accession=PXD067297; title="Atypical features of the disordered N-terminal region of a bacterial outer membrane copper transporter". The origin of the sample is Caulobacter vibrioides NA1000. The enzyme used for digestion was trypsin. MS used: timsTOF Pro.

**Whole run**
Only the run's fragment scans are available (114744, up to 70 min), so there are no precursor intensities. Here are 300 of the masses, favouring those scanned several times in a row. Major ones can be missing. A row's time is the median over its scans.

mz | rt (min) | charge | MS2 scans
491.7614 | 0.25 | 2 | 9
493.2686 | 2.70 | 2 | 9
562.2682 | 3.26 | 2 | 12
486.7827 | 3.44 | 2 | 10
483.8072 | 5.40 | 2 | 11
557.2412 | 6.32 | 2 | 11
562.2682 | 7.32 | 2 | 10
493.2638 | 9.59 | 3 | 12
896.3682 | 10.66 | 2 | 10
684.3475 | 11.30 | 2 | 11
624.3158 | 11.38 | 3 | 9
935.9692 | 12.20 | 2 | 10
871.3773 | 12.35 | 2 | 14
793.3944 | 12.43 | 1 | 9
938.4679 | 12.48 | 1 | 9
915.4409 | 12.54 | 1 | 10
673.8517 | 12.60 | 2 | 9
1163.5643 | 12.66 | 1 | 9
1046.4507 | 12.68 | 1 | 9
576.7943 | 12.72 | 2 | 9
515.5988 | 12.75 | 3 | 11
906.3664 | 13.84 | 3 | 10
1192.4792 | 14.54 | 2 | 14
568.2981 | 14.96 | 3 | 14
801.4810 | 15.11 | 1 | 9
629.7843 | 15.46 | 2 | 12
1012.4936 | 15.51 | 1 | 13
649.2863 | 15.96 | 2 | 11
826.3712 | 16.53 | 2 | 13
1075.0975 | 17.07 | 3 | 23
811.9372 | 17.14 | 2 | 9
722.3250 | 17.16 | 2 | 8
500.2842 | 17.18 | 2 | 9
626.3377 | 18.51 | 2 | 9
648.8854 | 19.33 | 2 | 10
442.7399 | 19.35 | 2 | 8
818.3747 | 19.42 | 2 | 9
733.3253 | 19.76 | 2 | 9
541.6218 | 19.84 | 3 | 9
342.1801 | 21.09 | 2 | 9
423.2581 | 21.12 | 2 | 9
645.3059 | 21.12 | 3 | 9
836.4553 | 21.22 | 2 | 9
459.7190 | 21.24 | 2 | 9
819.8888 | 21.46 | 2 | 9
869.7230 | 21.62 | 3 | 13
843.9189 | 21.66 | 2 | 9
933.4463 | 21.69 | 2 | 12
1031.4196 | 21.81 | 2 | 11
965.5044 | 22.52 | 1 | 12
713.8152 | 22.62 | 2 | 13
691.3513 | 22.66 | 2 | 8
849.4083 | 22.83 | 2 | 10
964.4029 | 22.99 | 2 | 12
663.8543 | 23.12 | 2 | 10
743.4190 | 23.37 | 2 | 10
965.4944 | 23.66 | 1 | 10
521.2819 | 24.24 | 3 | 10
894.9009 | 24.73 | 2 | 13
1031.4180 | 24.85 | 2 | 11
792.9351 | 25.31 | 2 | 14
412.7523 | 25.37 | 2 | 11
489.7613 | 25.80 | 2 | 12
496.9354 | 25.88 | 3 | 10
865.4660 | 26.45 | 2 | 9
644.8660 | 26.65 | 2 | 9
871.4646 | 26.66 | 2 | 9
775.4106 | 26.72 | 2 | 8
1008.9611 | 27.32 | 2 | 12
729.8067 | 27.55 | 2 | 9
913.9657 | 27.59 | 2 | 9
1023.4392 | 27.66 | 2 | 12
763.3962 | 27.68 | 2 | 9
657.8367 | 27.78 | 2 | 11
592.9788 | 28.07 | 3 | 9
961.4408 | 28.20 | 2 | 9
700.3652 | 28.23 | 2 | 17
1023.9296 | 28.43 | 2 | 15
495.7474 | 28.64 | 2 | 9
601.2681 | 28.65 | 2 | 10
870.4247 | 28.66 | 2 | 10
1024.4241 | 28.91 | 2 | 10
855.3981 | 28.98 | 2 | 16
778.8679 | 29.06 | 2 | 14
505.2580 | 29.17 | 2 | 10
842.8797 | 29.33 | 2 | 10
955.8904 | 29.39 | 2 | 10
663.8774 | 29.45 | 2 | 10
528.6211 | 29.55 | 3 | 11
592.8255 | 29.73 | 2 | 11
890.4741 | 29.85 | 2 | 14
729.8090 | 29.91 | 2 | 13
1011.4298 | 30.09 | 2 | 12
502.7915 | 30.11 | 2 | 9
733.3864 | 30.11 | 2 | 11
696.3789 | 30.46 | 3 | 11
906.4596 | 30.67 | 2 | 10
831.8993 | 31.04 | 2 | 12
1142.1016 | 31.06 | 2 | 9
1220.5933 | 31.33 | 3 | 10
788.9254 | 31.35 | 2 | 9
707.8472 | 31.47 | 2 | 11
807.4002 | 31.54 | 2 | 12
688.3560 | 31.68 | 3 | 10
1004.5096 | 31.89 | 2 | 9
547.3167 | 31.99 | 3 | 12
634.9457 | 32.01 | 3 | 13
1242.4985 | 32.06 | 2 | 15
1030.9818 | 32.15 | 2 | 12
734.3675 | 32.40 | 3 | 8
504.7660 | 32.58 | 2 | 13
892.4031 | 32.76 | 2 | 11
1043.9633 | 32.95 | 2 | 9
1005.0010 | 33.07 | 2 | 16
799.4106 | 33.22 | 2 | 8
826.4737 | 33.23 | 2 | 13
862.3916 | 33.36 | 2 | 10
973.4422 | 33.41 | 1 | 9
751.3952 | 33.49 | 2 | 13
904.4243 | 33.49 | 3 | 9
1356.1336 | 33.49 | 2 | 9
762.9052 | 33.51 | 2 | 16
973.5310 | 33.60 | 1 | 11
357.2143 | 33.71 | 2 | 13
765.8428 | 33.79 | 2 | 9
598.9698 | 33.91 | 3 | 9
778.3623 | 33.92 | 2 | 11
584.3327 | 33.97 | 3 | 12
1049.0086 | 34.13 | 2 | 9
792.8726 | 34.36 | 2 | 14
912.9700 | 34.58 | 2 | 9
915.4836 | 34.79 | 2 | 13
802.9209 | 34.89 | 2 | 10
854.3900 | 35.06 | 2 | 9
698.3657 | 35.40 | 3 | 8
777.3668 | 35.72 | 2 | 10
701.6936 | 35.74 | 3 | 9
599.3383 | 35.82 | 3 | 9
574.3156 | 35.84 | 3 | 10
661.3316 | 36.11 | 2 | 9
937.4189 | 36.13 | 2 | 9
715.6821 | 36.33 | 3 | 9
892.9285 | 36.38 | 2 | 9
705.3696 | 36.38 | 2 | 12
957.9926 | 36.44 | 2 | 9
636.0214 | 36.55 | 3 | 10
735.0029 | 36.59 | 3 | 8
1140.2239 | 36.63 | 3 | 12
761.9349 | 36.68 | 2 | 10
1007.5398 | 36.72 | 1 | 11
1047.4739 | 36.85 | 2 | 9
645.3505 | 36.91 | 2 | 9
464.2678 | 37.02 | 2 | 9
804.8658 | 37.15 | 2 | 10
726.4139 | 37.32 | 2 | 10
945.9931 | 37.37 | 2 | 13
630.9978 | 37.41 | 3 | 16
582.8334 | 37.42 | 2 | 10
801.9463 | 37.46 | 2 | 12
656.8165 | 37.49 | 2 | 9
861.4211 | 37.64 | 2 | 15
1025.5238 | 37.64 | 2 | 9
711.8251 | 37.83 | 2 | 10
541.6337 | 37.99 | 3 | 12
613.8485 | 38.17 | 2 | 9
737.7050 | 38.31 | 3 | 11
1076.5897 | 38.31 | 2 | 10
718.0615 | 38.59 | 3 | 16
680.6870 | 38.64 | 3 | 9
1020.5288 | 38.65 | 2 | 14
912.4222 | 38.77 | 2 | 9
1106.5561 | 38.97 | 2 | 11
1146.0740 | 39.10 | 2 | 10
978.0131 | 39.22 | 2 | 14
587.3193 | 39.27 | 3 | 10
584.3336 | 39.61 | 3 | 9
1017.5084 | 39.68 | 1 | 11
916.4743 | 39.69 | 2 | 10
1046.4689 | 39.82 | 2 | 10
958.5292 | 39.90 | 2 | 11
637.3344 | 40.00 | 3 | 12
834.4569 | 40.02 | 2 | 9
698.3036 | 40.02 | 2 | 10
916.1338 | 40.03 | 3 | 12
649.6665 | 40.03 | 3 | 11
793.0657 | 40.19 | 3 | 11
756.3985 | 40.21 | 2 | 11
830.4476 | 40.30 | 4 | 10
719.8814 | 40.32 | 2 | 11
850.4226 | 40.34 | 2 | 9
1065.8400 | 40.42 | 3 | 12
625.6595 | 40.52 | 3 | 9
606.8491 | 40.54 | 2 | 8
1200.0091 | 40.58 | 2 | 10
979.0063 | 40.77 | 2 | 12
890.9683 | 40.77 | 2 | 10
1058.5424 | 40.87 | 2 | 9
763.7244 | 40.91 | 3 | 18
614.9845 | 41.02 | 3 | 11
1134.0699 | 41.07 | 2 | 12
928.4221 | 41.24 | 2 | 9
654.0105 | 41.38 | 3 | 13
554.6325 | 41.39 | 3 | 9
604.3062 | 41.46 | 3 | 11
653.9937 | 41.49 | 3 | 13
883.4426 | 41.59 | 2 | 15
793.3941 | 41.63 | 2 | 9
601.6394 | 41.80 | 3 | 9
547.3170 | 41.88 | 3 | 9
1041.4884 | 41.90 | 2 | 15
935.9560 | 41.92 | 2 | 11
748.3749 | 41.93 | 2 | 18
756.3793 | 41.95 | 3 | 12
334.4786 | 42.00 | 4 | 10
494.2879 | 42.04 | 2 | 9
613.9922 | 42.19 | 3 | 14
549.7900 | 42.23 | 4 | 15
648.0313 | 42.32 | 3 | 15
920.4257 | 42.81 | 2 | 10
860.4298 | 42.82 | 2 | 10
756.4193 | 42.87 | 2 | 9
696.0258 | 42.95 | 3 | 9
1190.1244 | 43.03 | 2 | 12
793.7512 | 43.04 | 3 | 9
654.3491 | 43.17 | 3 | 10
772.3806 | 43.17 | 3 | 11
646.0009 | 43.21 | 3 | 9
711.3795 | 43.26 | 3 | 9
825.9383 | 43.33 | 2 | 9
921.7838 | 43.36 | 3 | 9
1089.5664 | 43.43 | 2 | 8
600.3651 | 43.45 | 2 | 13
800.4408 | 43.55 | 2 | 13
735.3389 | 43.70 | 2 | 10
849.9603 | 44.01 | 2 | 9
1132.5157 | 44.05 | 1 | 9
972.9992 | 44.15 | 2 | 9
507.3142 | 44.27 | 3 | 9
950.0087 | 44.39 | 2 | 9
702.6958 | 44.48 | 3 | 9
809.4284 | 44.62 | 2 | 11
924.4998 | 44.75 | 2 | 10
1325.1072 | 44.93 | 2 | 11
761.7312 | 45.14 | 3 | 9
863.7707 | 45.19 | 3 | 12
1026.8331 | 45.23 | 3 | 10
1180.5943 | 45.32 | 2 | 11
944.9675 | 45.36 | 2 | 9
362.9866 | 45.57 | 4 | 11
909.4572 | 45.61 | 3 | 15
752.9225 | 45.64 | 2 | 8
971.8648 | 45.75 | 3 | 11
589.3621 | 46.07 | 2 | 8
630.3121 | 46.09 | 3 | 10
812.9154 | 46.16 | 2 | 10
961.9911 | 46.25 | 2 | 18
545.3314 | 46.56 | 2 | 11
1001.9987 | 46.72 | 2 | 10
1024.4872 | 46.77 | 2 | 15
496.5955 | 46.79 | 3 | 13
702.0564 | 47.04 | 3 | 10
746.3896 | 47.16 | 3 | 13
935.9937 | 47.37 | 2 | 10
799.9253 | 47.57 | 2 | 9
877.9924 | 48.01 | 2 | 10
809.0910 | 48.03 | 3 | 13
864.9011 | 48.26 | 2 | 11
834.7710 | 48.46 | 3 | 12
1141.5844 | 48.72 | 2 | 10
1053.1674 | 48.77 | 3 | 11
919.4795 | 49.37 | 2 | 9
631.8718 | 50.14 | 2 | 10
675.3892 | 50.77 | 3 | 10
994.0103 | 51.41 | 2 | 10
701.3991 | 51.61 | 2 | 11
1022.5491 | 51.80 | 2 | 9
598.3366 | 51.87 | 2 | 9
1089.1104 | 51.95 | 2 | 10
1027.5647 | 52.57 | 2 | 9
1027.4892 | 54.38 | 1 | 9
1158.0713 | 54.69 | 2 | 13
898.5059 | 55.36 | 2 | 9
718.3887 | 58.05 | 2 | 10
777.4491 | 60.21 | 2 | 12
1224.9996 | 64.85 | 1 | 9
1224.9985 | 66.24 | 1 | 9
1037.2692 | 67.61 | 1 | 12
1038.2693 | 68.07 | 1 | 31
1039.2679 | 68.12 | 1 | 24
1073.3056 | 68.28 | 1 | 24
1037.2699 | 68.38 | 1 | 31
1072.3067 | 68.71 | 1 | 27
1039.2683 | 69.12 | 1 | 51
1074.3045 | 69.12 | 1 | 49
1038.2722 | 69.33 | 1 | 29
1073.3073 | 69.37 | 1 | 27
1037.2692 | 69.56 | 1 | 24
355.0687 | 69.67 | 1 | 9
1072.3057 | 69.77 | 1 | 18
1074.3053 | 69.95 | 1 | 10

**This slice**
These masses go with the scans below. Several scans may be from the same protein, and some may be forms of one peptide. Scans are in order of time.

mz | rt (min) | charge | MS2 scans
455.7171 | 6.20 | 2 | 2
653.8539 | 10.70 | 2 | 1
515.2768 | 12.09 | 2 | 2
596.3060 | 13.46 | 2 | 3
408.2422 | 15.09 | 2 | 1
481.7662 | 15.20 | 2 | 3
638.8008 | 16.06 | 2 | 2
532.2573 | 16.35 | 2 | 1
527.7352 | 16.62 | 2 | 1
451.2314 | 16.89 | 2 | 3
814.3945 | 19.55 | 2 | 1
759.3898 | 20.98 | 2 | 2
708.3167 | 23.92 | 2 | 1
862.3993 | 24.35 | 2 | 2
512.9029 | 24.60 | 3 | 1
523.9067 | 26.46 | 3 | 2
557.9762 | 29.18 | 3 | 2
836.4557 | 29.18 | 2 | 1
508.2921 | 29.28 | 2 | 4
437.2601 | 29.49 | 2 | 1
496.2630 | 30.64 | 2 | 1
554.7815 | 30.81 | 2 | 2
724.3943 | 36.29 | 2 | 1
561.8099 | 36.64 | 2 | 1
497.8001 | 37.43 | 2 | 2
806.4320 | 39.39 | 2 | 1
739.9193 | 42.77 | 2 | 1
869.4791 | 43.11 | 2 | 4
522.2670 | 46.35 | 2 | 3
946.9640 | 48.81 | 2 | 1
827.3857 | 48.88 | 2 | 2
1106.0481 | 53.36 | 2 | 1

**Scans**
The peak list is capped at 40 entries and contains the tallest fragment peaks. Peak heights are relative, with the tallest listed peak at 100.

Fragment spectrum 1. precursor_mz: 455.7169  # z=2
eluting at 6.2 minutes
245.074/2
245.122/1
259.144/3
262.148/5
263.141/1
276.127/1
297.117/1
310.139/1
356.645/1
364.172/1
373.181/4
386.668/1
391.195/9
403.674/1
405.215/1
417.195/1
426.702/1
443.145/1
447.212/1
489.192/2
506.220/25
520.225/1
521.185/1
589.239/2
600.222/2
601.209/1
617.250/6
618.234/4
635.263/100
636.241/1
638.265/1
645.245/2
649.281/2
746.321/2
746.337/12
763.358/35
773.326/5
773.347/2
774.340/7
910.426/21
Possible peptides: {"FKEDESR": 0.99}
Source protein: Deoxyguanosinetriphosphate triphosphohydrolase-like protein (CCNA_02087, B8GX62)
Explained peaks:
ion	m/z
y2	262.148
y3	391.195
y4	506.220
y5	635.263
y6	763.358
b3	405.215
b5	649.281
y2-NH3	245.122
y3-H2O	373.181
y4-NH3	489.192
y5-H2O	617.250
y5-NH3	618.234
y6-NH3	746.337
b2-NH3	259.144
precursor	910.426

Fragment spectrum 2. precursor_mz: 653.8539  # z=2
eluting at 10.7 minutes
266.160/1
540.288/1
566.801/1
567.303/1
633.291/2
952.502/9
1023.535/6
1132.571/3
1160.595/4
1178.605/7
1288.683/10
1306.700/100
Possible peptides: {"ARPLHVYDAHK": 0.99}
Source protein: Phenylalanine--tRNA ligase beta subunit (pheT, Q9A9E5)
Explained peaks:
ion	m/z
y5	633.291
y9++	540.288
b8	952.502
b9	1023.535
b10	1160.595
y2-H2O	266.160
precursor	1306.700

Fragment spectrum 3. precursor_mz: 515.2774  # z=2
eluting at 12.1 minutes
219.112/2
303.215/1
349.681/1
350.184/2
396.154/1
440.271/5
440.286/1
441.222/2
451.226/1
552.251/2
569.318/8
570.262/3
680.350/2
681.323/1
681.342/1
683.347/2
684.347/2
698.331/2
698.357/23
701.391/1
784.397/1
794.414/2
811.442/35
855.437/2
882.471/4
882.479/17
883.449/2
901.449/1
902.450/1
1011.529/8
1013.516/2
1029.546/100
Possible peptides: {"FAIEEHRK": 0.99}
Source protein: Deoxyguanosinetriphosphate triphosphohydrolase-like protein (CCNA_02087, B8GX62)
Explained peaks:
ion	m/z
y2	303.215
y3	440.271
y4	569.318
y5	698.357
y5++	349.681
y6	811.442
y7	882.479
b2	219.112
b7	883.449
y5-H2O	680.350
y5-NH3	681.323
y6-NH3	794.414
precursor	1029.546
int EEH	396.154
int EEHR	552.251

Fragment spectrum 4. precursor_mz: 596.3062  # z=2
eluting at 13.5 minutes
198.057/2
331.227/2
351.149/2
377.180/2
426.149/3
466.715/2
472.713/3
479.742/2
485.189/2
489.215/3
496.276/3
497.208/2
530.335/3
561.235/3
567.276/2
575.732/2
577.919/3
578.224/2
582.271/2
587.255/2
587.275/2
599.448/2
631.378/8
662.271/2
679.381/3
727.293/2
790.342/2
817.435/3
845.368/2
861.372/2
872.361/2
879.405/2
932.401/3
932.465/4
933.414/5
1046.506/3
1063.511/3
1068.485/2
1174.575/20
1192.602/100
Possible peptides: {"KMDGETGAAAIK": 0.99}
Source protein: Uncharacterized protein (CCNA_01125, A0A0H3C8Q0)
Explained peaks:
ion	m/z
y3	331.227
y6	530.335
y7	631.378
y9	817.435
y10	932.465
y11	1063.511
b5	561.235
b6	662.271
b8	790.342
b9	861.372
b10	932.401
b10++	466.715
b7-H2O++	351.149

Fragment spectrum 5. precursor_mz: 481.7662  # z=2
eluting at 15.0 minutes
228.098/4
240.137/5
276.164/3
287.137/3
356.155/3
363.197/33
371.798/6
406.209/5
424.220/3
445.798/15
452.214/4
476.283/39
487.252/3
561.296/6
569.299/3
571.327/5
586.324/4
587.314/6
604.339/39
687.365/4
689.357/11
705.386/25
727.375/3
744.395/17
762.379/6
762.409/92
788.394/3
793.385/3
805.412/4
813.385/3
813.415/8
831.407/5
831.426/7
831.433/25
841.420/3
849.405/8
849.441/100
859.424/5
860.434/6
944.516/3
Possible peptides: {"LSGTQISTR": 0.99}
Source protein: Phenylalanine--tRNA ligase beta subunit (pheT, Q9A9E5)
Explained peaks:
ion	m/z
y2	276.164
y3	363.197
y4	476.283
y5	604.339
y6	705.386
y7	762.409
y8	849.441
b5	487.252
b7	687.365
y5-H2O	586.324
y5-NH3	587.314
y7-H2O	744.395
y8-H2O	831.433
b3-H2O	240.137
int GTQ	287.137

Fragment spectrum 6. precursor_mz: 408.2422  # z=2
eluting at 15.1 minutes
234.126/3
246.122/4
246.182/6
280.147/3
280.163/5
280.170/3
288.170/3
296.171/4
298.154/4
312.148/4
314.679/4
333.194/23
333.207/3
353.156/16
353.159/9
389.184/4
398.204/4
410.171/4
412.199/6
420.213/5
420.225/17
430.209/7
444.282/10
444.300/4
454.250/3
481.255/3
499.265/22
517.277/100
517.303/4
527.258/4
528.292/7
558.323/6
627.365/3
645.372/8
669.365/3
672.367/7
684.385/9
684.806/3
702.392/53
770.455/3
Possible peptides: {"LGKPSWK": 0.99}
Source protein: Deoxyguanosinetriphosphate triphosphohydrolase-like protein (CCNA_02087, B8GX62)
Explained peaks:
ion	m/z
y2	333.194
y3	420.225
y4	517.277
y5	645.372
y6	702.392
b6	669.365
y4-H2O	499.265
y5-H2O	627.365
y5-NH3++	314.679
y6-H2O	684.385

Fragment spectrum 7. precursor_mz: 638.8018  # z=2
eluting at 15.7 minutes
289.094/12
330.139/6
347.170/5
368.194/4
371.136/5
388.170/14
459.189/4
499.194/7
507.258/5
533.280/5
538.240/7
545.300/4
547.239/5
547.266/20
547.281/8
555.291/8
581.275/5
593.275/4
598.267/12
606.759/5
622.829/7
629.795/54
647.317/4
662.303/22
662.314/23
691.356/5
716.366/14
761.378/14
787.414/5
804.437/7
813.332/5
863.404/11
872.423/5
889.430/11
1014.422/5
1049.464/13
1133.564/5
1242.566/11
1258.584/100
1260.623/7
Possible peptides: {"QVC[Carbamidomethyl]QVDTVDGR": 0.99}
Source protein: Phenylalanine--tRNA ligase beta subunit (pheT, Q9A9E5)
Explained peaks:
ion	m/z
y3	347.170
y5	547.281
y6	662.314
y7	761.378
y8	889.430
y9	1049.464
b3	388.170
y3-NH3	330.139
y8-NH3	872.423
b3-NH3	371.136
b4-NH3	499.194
b5-NH3	598.267
precursor-H2O++	629.795

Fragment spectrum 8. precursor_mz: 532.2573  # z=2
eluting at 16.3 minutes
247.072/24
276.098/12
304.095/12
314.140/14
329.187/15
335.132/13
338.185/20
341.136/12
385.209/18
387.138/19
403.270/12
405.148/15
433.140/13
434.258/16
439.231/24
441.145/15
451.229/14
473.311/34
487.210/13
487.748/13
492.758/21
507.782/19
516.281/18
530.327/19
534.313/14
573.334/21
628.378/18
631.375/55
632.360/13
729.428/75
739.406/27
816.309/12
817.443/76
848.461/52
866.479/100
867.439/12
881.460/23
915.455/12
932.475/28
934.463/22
Relative to scan 4, the neutral mass is about 128.10 Da lighter. The peaks in common include that scan's y6, y7, y9 and y10. Shifted by that mass: scan 4's b5 to 433.140 (b4 here).
Possible peptides: {"MDGETGAAAIK": 0.99}
Source protein: Uncharacterized protein (CCNA_01125, A0A0H3C8Q0)
Explained peaks:
ion	m/z
y5	473.311
y6	530.327
y7	631.375
y9	817.443
y10	932.475
b2	247.072
b3	304.095
b4	433.140
y10-NH3	915.455
a3	276.098

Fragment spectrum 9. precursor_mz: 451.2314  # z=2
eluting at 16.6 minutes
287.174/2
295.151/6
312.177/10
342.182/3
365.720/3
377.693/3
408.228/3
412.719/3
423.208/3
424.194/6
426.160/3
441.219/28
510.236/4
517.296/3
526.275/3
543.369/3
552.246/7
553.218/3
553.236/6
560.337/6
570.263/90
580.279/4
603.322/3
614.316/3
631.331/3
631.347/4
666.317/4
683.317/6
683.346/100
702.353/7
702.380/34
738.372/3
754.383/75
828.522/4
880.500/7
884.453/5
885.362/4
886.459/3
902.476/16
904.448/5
Against scan 3, the neutral mass is about 128.09 Da lighter. Moved by the same mass: that scan's y3 to 312.177 (y2 here), y4 to 441.219 (y3 here), y5 to 570.263 (y4 here), y6 to 683.346 (y5 here), y7 to 754.383 (y6 here).
Possible peptides: {"FAIEEHR": 0.99}
Source protein: Deoxyguanosinetriphosphate triphosphohydrolase-like protein (CCNA_02087, B8GX62)
Explained peaks:
ion	m/z
y2	312.177
y3	441.219
y4	570.263
y5	683.346
y6	754.383
y6++	377.693
y2-NH3	295.151
y3-H2O	423.208
y3-NH3	424.194
y4-H2O	552.246
y4-NH3	553.236
y5-NH3	666.317

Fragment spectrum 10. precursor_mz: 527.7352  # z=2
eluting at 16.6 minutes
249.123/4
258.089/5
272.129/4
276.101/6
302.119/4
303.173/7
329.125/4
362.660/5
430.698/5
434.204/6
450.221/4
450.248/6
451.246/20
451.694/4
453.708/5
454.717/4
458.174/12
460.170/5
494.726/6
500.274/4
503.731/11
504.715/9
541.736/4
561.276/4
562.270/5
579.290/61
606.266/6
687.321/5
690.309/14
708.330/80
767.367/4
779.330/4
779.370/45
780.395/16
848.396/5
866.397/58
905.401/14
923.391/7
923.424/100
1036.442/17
Possible peptides: unidentified

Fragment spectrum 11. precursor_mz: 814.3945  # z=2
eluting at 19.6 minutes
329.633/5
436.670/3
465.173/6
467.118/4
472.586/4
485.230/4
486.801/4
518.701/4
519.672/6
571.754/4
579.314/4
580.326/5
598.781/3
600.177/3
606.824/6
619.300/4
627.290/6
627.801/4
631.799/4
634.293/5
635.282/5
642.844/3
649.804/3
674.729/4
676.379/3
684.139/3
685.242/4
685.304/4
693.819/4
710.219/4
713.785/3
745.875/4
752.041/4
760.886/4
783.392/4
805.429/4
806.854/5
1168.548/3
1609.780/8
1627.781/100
Possible peptides: {"HGEHGDEHLIALDGK": 0.60, "anything else": 0.40}
Source protein: Phenylalanine--tRNA ligase beta subunit (pheT, Q9A9E5), if the peptide is right
Explained peaks:
ion	m/z
y14++	745.875
b11++	598.781
precursor	1627.781

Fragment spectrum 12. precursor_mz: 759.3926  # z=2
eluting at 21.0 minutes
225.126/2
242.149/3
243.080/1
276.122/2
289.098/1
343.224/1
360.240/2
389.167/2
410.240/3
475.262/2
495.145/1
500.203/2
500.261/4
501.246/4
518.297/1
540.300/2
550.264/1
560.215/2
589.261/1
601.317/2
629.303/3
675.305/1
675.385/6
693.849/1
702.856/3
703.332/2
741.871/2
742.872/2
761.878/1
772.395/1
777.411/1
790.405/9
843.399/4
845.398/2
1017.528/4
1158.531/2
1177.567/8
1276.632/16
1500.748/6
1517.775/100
Possible peptides: {"LQVC[Carbamidomethyl]QVDTVDGRK": 0.99}
Source protein: Phenylalanine--tRNA ligase beta subunit (pheT, Q9A9E5)
Explained peaks:
ion	m/z
y3	360.240
y4	475.262
y6	675.385
y7	790.405
y9	1017.528
y10	1177.567
y11	1276.632
y12++	702.856
b2	242.149
b4	501.246
b5	629.303
b7	843.399
b10	1158.531
y7-H2O	772.395
y9-H2O++	500.261
y12-H2O++	693.849
b2-NH3	225.126
a5	601.317
precursor	1517.775

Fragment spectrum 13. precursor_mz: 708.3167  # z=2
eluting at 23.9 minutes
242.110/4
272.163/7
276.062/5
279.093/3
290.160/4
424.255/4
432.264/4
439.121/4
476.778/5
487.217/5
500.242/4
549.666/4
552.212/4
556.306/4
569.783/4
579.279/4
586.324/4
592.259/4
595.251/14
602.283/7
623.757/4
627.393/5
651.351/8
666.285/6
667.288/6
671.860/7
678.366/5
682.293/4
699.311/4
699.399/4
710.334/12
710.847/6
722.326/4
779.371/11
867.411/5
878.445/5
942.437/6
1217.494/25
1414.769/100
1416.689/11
Possible peptides: {"VVC[Carbamidomethyl]DYIAGM[Oxidation]TDR": 0.90}
Source protein: Deoxyguanosinetriphosphate triphosphohydrolase-like protein (CCNA_02087, B8GX62)
Explained peaks:
ion	m/z
y5	595.251
y6	666.285
y7	779.371
y8	942.437
y10	1217.494
precursor-H2O++	699.311

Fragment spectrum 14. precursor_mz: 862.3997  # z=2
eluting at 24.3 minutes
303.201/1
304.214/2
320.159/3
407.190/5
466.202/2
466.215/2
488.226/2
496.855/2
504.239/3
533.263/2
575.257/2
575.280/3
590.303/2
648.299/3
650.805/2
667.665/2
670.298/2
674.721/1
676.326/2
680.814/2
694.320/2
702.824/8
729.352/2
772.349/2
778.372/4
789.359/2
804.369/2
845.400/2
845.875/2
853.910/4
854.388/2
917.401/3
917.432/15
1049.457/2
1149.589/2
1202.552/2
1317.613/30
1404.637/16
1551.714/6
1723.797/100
Possible peptides: {"TAFSPATMPATDDDKR": 0.99}
Source protein: Uncharacterized protein (CCNA_01842, A0A0H3CAF8)
Explained peaks:
ion	m/z
y4	533.263
y5	648.299
y8	917.432
y10++	575.257
y12	1317.613
y13	1404.637
y13++	702.824
y14	1551.714
b3	320.159
b4	407.190
b5	504.239
b6	575.280
b7	676.326
y11-H2O	1202.552
y12-NH3++	650.805
y13-NH3++	694.320
b8-H2O	789.359
precursor	1723.797

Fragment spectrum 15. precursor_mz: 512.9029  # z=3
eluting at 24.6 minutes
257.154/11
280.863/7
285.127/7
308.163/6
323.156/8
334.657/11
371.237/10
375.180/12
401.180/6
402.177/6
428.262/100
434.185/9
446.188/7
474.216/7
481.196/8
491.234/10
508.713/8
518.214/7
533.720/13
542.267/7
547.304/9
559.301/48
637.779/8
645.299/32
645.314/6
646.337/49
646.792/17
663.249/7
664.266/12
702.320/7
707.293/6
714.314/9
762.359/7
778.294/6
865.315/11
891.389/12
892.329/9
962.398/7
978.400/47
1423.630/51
Possible peptides: {"IMREDMDSMGPVR": 0.99}
Source protein: Flagellar motor switch protein FliG (fliG, Q04955)
Explained peaks:
ion	m/z
y3	371.237
y4	428.262
y5	559.301
y6	646.337
y11++	646.792
y12	1423.630
b5	645.299
b5++	323.156
b7++	446.188
b8	978.400
y5-NH3	542.267
y11-H2O++	637.779
b8-NH3++	481.196
int RED	401.180

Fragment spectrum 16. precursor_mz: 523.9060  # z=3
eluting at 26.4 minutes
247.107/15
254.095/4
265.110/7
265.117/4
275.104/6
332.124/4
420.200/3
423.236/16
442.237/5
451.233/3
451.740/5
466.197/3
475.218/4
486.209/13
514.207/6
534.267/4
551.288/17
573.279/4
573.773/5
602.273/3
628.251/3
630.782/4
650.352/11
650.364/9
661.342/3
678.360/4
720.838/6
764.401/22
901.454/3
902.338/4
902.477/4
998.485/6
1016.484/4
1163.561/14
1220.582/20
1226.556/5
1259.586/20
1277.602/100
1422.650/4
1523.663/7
Possible peptides: {"EYGGFDHNVQTFR": 0.99}
Source protein: Deoxyguanosinetriphosphate triphosphohydrolase-like protein (CCNA_02087, B8GX62)
Explained peaks:
ion	m/z
y3	423.236
y4	551.288
y5	650.364
y6	764.401
y7	901.454
y7++	451.233
y8	1016.484
y9	1163.561
y10	1220.582
y11	1277.602
y12++	720.838
y4-NH3	534.267
y7-H2O++	442.237
y8-H2O	998.485
y9-H2O++	573.279
y9-NH3++	573.773
y10-NH3++	602.273
y11-H2O	1259.586
y11-NH3++	630.782
y12-H2O	1422.650
b2-H2O	275.104
b3-H2O	332.124
b8-H2O	902.338
a2	265.117
int FDHN	514.207

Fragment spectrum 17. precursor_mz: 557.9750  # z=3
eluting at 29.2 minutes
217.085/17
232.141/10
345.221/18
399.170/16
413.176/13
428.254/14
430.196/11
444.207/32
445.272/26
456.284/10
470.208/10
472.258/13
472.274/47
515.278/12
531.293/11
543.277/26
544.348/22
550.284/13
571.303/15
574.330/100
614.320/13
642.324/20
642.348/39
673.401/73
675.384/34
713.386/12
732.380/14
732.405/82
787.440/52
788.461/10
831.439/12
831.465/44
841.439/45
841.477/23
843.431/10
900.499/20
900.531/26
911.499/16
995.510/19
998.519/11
Possible peptides: {"LKDVDAAQVGMVQVAK": 0.99}
Source protein: Flagellar motor switch protein FliG (fliG, Q04955)
Explained peaks:
ion	m/z
y4	445.272
y5	544.348
y6	675.384
y7	732.405
y8	831.465
b4	456.284
b5	571.303
b6	642.348
b7	713.386
b8	841.439
b12++	614.320
y4-NH3	428.254
Apparently also in the isolation window: TDLNVTQLGR (2+, m/z 558.80): y2 232.141, y3 345.221, b4 444.207, b5 543.277, y5 574.330, y6 673.401, y7 787.440

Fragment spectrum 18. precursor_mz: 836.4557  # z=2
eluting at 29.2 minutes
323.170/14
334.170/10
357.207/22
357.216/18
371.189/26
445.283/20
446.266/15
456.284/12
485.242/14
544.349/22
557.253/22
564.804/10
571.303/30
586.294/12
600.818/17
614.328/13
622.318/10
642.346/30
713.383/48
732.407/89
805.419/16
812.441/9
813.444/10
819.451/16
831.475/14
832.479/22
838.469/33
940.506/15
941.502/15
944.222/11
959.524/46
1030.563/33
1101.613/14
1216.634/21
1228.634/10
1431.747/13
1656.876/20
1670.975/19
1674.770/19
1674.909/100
Same neutral mass as scan 17, in a different charge state and at about the same time. Recurring here: that scan's b5, b6, b7, b12++, y4, y5, y7 and y8.
Possible peptides: {"LKDVDAAQVGMVQVAK": 0.99}
Source protein: Flagellar motor switch protein FliG (fliG, Q04955)
Explained peaks:
ion	m/z
y4	445.283
y5	544.349
y7	732.407
y8	831.475
y9	959.524
y10	1030.563
y11	1101.613
y12	1216.634
b3	357.216
b4	456.284
b5	571.303
b6	642.346
b7	713.383
b9	940.506
b12++	614.328
b9 iso1	941.502

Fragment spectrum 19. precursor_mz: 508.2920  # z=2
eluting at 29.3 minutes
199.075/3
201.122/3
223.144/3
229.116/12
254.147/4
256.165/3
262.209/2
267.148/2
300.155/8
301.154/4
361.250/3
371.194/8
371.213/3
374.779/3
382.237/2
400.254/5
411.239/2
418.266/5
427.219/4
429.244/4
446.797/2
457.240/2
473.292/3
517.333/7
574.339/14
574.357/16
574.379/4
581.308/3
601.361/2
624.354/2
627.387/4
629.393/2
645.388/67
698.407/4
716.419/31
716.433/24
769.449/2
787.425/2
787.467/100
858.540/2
Possible peptides: {"DLAAAGVGTLK": 0.99}
Source protein: Phenylalanine--tRNA ligase beta subunit (pheT, Q9A9E5)
Explained peaks:
ion	m/z
y3	361.250
y4	418.266
y5	517.333
y6	574.357
y7	645.388
y8	716.433
y9	787.467
b2	229.116
b3	300.155
b4	371.194
y4-H2O	400.254
y7-H2O	627.387
y8-H2O	698.407
y9-H2O	769.449
a2	201.122
int LAA	256.165

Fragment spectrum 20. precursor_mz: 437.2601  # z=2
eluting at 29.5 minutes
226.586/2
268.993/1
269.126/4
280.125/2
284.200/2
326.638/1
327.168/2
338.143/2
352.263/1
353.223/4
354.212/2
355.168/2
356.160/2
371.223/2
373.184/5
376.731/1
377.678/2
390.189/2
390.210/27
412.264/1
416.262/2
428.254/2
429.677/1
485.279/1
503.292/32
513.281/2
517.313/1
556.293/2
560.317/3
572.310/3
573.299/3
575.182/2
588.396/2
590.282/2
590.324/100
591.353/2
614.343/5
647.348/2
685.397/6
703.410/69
Possible peptides: {"GLLSISQR": 0.99}
Source protein: FtsB-related septum formation initiator (ftsB, A0A0H3C891)
Explained peaks:
ion	m/z
y3	390.210
y4	503.292
y5	590.324
y6	703.410
b3	284.200
b4	371.223
y3-NH3	373.184
y4-H2O	485.279
y5-H2O	572.310
y5-NH3	573.299
y6-H2O	685.397
b4-H2O	353.223
precursor-H2O++	428.254

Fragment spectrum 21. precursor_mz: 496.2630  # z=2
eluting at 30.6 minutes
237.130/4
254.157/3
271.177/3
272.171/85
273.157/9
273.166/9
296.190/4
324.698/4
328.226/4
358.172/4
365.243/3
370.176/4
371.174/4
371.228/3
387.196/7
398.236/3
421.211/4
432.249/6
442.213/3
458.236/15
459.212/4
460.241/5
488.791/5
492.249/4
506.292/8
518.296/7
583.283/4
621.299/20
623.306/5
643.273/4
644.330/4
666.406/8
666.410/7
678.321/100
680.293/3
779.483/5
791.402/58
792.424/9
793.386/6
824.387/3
Possible peptides: {"SLLGYADPR": 0.99}
Source protein: FtsB-related septum formation initiator (ftsB, A0A0H3C891)
Explained peaks:
ion	m/z
y2	272.171
y3	387.196
y4	458.236
y5	621.299
y6	678.321
y7	791.402
b4	371.228
y3-NH3	370.176

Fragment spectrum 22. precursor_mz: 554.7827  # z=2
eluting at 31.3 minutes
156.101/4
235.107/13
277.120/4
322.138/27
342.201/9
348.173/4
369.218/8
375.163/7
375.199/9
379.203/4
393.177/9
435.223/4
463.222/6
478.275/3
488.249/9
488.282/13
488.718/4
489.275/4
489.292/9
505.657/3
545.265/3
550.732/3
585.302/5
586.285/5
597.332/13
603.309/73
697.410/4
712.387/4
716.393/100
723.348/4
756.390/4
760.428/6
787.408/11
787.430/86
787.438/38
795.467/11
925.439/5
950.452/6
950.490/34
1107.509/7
Possible peptides: {"SAYALDLAER": 0.99}
Source protein: tRNA dimethylallyltransferase (miaA, B8GXU1)
Explained peaks:
ion	m/z
y3	375.199
y4	488.282
y5	603.309
y6	716.393
y7	787.430
y8	950.490
b3	322.138
b4	393.177
y5-H2O	585.302
y5-NH3	586.285
b4-H2O	375.163
b5-H2O	488.249
int AY	235.107
int LDL	342.201

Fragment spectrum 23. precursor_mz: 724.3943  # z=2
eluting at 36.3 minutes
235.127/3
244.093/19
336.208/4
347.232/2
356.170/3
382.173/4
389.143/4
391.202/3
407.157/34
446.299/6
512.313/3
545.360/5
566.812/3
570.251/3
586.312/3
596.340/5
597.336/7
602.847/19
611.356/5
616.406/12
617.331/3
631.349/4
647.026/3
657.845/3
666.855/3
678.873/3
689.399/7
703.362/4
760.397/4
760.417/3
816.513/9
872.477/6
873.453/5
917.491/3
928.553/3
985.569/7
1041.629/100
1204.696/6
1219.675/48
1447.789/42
Possible peptides: {"NEYPQTVAVVLSK": 0.99}
Source protein: Flagellar motor switch protein FliG (fliG, Q04955)
Explained peaks:
ion	m/z
y3	347.232
y4	446.299
y5	545.360
y6	616.406
y8	816.513
y10	1041.629
y11	1204.696
y11++	602.847
b2	244.093
b3	407.157
y10-H2O++	512.313
b3-H2O	389.143
precursor	1447.789
int PQTVAV	596.340

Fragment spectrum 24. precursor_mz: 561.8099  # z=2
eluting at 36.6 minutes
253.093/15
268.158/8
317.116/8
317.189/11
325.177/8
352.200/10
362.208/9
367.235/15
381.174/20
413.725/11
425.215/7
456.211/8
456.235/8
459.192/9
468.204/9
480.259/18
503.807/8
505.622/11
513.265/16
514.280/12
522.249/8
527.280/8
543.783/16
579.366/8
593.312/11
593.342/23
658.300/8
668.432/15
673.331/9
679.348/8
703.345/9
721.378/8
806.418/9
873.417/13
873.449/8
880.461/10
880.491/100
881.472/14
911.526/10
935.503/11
Possible peptides: {"EISSLLYAAR": 0.90}
Source protein: tRNA dimethylallyltransferase (miaA, B8GXU1)
Explained peaks:
ion	m/z
y3	317.189
y4	480.259
y5	593.342
y8	880.491
b7	806.418

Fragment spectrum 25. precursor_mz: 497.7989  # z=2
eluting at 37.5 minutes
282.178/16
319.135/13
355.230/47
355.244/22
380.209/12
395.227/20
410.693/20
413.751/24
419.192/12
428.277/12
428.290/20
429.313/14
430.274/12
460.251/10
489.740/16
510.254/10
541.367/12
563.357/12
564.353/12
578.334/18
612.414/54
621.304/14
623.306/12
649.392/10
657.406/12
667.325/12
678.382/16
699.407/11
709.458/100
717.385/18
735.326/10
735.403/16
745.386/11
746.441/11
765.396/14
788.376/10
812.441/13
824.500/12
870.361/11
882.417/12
Possible peptides: {"GLDPALPALK": 0.99}
Source protein: tRNA dimethylallyltransferase (miaA, B8GXU1)
Explained peaks:
ion	m/z
y4	428.290
y5	541.367
y6	612.414
y7	709.458
y7++	355.230
y8	824.500
b8	735.403
b8-H2O	717.385
int PALPAL	563.357

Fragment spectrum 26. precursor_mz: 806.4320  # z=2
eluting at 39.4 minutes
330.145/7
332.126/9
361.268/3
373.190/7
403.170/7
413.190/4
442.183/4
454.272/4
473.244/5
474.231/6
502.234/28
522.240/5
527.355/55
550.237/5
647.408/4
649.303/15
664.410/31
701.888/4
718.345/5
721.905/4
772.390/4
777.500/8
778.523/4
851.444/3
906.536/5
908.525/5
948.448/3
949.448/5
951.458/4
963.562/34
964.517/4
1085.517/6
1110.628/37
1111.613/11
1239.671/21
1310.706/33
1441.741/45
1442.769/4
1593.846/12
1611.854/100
Possible peptides: {"AVMAEFGEIHPAVLK": 0.99}
Source protein: Phenylalanine--tRNA ligase beta subunit (pheT, Q9A9E5)
Explained peaks:
ion	m/z
y5	527.355
y6	664.410
y7	777.500
y8	906.536
y9	963.562
y10	1110.628
y11	1239.671
y12	1310.706
y13	1441.741
b4	373.190
b5	502.234
b6	649.303
b9	948.448
b10	1085.517
precursor	1611.854
int MAE	332.126

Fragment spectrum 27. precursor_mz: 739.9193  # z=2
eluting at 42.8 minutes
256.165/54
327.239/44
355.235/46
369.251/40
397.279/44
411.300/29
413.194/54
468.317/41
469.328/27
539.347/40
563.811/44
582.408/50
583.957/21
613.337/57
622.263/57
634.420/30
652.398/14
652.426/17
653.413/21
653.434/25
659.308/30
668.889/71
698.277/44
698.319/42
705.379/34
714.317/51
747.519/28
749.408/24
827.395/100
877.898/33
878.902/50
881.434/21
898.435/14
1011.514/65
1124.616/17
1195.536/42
Possible peptides: {"AAIVLLALGEDHTR": 0.99}
Source protein: Flagellar motor switch protein FliG (fliG, Q04955)
Explained peaks:
ion	m/z
y6	714.317
y7	827.395
y8	898.435
y9	1011.514
y10	1124.616
y12++	668.889
b3	256.165
b4	355.235
b5	468.317
b7-H2O	634.420
b8-H2O	747.519
a4	327.239
int AIVL	397.279

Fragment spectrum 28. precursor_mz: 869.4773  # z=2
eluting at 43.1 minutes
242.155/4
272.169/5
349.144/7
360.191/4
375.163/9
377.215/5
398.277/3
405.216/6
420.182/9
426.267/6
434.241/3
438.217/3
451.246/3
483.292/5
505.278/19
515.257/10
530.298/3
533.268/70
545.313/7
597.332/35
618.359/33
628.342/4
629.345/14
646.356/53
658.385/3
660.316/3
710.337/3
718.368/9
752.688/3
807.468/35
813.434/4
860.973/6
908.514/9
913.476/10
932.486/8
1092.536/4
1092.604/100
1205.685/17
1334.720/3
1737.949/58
Possible peptides: {"IAGYGALPSTPLPEVPR": 0.99}
Source protein: Phenylalanine--tRNA ligase beta subunit (pheT, Q9A9E5)
Explained peaks:
ion	m/z
y2	272.169
y5	597.332
y7	807.468
y8	908.514
y10	1092.604
y11	1205.685
b3	242.155
b4	405.216
b6	533.268
b7	646.356
b6-H2O	515.257
b7-H2O	628.342
b10-H2O	913.476
a4	377.215
a6	505.278
a7	618.359
precursor-NH3++	860.973
precursor	1737.949

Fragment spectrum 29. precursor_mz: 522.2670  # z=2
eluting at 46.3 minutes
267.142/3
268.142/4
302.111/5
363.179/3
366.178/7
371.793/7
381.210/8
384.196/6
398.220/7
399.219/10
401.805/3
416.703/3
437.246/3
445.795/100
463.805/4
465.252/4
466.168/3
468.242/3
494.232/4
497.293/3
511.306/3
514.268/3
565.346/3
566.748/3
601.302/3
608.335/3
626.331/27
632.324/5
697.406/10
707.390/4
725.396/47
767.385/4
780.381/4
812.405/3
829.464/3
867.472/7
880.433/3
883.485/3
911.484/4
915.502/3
Possible peptides: {"LFHLDVWN": 0.99}
Source protein: Deoxyguanosinetriphosphate triphosphohydrolase-like protein (CCNA_02087, B8GX62)
Explained peaks:
ion	m/z
b3	398.220
b4	511.306
b5	626.331
b6	725.396
b7	911.484
y2-NH3	302.111
b6-H2O	707.390
a6	697.406
a7	883.485
int HLD	366.178
int LDVW	514.268

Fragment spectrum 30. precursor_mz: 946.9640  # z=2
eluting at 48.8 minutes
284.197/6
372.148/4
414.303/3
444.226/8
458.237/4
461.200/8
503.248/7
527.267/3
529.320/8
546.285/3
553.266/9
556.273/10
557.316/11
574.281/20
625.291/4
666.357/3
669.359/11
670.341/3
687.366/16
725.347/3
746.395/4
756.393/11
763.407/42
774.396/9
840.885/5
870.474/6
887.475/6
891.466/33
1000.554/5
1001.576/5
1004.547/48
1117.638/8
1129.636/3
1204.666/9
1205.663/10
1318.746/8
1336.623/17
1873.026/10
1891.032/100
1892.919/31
Possible peptides: {"VLAC[Carbamidomethyl]LPEDFALEC[Carbamidomethyl]VTR": 0.90}
Source protein: Flagellar motor switch protein FliG (fliG, Q04955)
Explained peaks:
ion	m/z
y11	1336.623
y12++	725.347
y14++	840.885
b3	284.197
b4	444.226
b5	557.316
a5	529.320
precursor	1892.919
Apparently also in the isolation window: LSGSSAALSIIQPLYTGGR (2+, m/z 946.02): b6 503.248, b7 574.281, y6 666.357, b8 687.366, y7 763.407, b9 774.396, y8 891.466, y9 1004.547, y10 1117.638, y11 1204.666

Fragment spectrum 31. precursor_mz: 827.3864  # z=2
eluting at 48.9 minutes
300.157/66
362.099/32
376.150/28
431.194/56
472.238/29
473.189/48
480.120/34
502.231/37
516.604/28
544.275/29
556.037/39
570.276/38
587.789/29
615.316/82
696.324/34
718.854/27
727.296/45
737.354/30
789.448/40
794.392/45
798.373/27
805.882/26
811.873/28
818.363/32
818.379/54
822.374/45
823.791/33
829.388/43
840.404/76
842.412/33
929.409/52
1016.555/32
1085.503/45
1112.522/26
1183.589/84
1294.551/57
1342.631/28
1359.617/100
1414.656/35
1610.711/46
Possible peptides: {"GEIMLAGSGADDELIY": 0.90}
Source protein: Flagellar motor switch protein FliG (fliG, Q04955)
Explained peaks:
ion	m/z
b3	300.157
b4	431.194
b5	544.275
b6	615.316
b14	1359.617
b9-H2O	798.373
precursor-H2O++	818.379
int DDEL	473.189

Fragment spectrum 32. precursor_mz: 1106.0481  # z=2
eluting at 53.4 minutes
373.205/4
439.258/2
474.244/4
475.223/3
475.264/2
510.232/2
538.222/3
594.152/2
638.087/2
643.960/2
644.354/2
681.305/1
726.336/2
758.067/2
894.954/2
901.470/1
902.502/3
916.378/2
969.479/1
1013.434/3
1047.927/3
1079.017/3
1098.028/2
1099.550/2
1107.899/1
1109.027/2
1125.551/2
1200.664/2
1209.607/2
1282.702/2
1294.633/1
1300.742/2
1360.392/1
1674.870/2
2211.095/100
Possible peptides: {"GFAFDPDYVGQLSGLAVTPEK": 0.60, "anything else": 0.40}
Source protein: Phenylalanine--tRNA ligase beta subunit (pheT, Q9A9E5), if the peptide is right
Explained peaks:
ion	m/z
y3	373.205
y6	644.354
y17++	894.954
b5	538.222
a5	510.232
precursor	2211.095

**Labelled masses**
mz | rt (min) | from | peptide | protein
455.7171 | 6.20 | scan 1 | FKEDESR | CCNA_02087
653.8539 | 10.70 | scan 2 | ARPLHVYDAHK | pheT
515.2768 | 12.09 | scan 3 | FAIEEHRK | CCNA_02087
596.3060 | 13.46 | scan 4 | KMDGETGAAAIK | Uncharacterized protein (A0A0H3C8Q0)
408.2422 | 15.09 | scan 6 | LGKPSWK | CCNA_02087
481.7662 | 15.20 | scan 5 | LSGTQISTR | pheT
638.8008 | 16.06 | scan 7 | QVC[Carbamidomethyl]QVDTVDGR | pheT
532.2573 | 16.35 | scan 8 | MDGETGAAAIK | Uncharacterized protein (A0A0H3C8Q0)
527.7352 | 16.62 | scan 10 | unknown | -
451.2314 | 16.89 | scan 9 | FAIEEHR | CCNA_02087
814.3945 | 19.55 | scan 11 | HGEHGDEHLIALDGK (uncertain) | pheT, if the peptide is right
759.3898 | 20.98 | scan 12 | LQVC[Carbamidomethyl]QVDTVDGRK | pheT
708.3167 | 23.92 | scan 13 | VVC[Carbamidomethyl]DYIAGM[Oxidation]TDR | CCNA_02087
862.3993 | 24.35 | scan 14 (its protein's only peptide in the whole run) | TAFSPATMPATDDDKR | Uncharacterized protein (A0A0H3CAF8) (rests on one peptide)
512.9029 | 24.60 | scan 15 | IMREDMDSMGPVR | fliG
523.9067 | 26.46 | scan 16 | EYGGFDHNVQTFR | CCNA_02087
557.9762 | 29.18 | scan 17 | LKDVDAAQVGMVQVAK | fliG
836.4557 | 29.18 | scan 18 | LKDVDAAQVGMVQVAK | fliG
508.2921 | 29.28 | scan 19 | DLAAAGVGTLK | pheT
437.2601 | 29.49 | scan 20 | GLLSISQR | ftsB
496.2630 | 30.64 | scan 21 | SLLGYADPR | ftsB
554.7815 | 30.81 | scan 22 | SAYALDLAER | miaA
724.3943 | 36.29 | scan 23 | NEYPQTVAVVLSK | fliG
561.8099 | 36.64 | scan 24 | EISSLLYAAR | miaA
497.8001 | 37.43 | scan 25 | GLDPALPALK | miaA
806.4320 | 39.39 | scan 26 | AVMAEFGEIHPAVLK | pheT
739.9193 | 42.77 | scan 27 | AAIVLLALGEDHTR | fliG
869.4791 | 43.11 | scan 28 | IAGYGALPSTPLPEVPR | pheT
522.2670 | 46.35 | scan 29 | LFHLDVWN | CCNA_02087
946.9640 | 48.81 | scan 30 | VLAC[Carbamidomethyl]LPEDFALEC[Carbamidomethyl]VTR | fliG
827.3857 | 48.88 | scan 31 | GEIMLAGSGADDELIY | fliG
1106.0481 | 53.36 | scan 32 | GFAFDPDYVGQLSGLAVTPEK (uncertain) | pheT, if the peptide is right

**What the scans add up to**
- Scans 1, 3, 6, 9, 13, 16 and 29: 7 peptides of Deoxyguanosinetriphosphate triphosphohydrolase-like protein (CCNA_02087, B8GX62). These scans cover residues 25-31, 123-135, 171-177 and 367-394 of its 394 residues.
- Scans 2, 5, 7, 12, 19, 26 and 28: 7 peptides of Phenylalanine--tRNA ligase beta subunit (pheT, Q9A9E5). These scans cover residues 62-74, 177-187, 258-277, 469-485 and 657-671 of its 799 residues. Scans 11 and 32 may belong here too.
- Scans 4 and 8: 2 peptides of Uncharacterized protein (CCNA_01125, A0A0H3C8Q0). These scans cover residues 26-37 of its 159 residues.
- Scans 15, 17, 18, 23, 27, 30 and 31: 6 peptides of Flagellar motor switch protein FliG (fliG, Q04955). These scans cover residues 19-32, 130-142, 151-166, 291-319 and 325-340 of its 340 residues.
- Scans 20 and 21: 2 peptides of FtsB-related septum formation initiator (ftsB, A0A0H3C891). These scans cover residues 31-38 and 82-90 of its 100 residues.
- Scans 22, 24 and 25: 3 peptides of tRNA dimethylallyltransferase (miaA, B8GXU1). These scans cover residues 23-32, 130-139 and 236-245 of its 296 residues.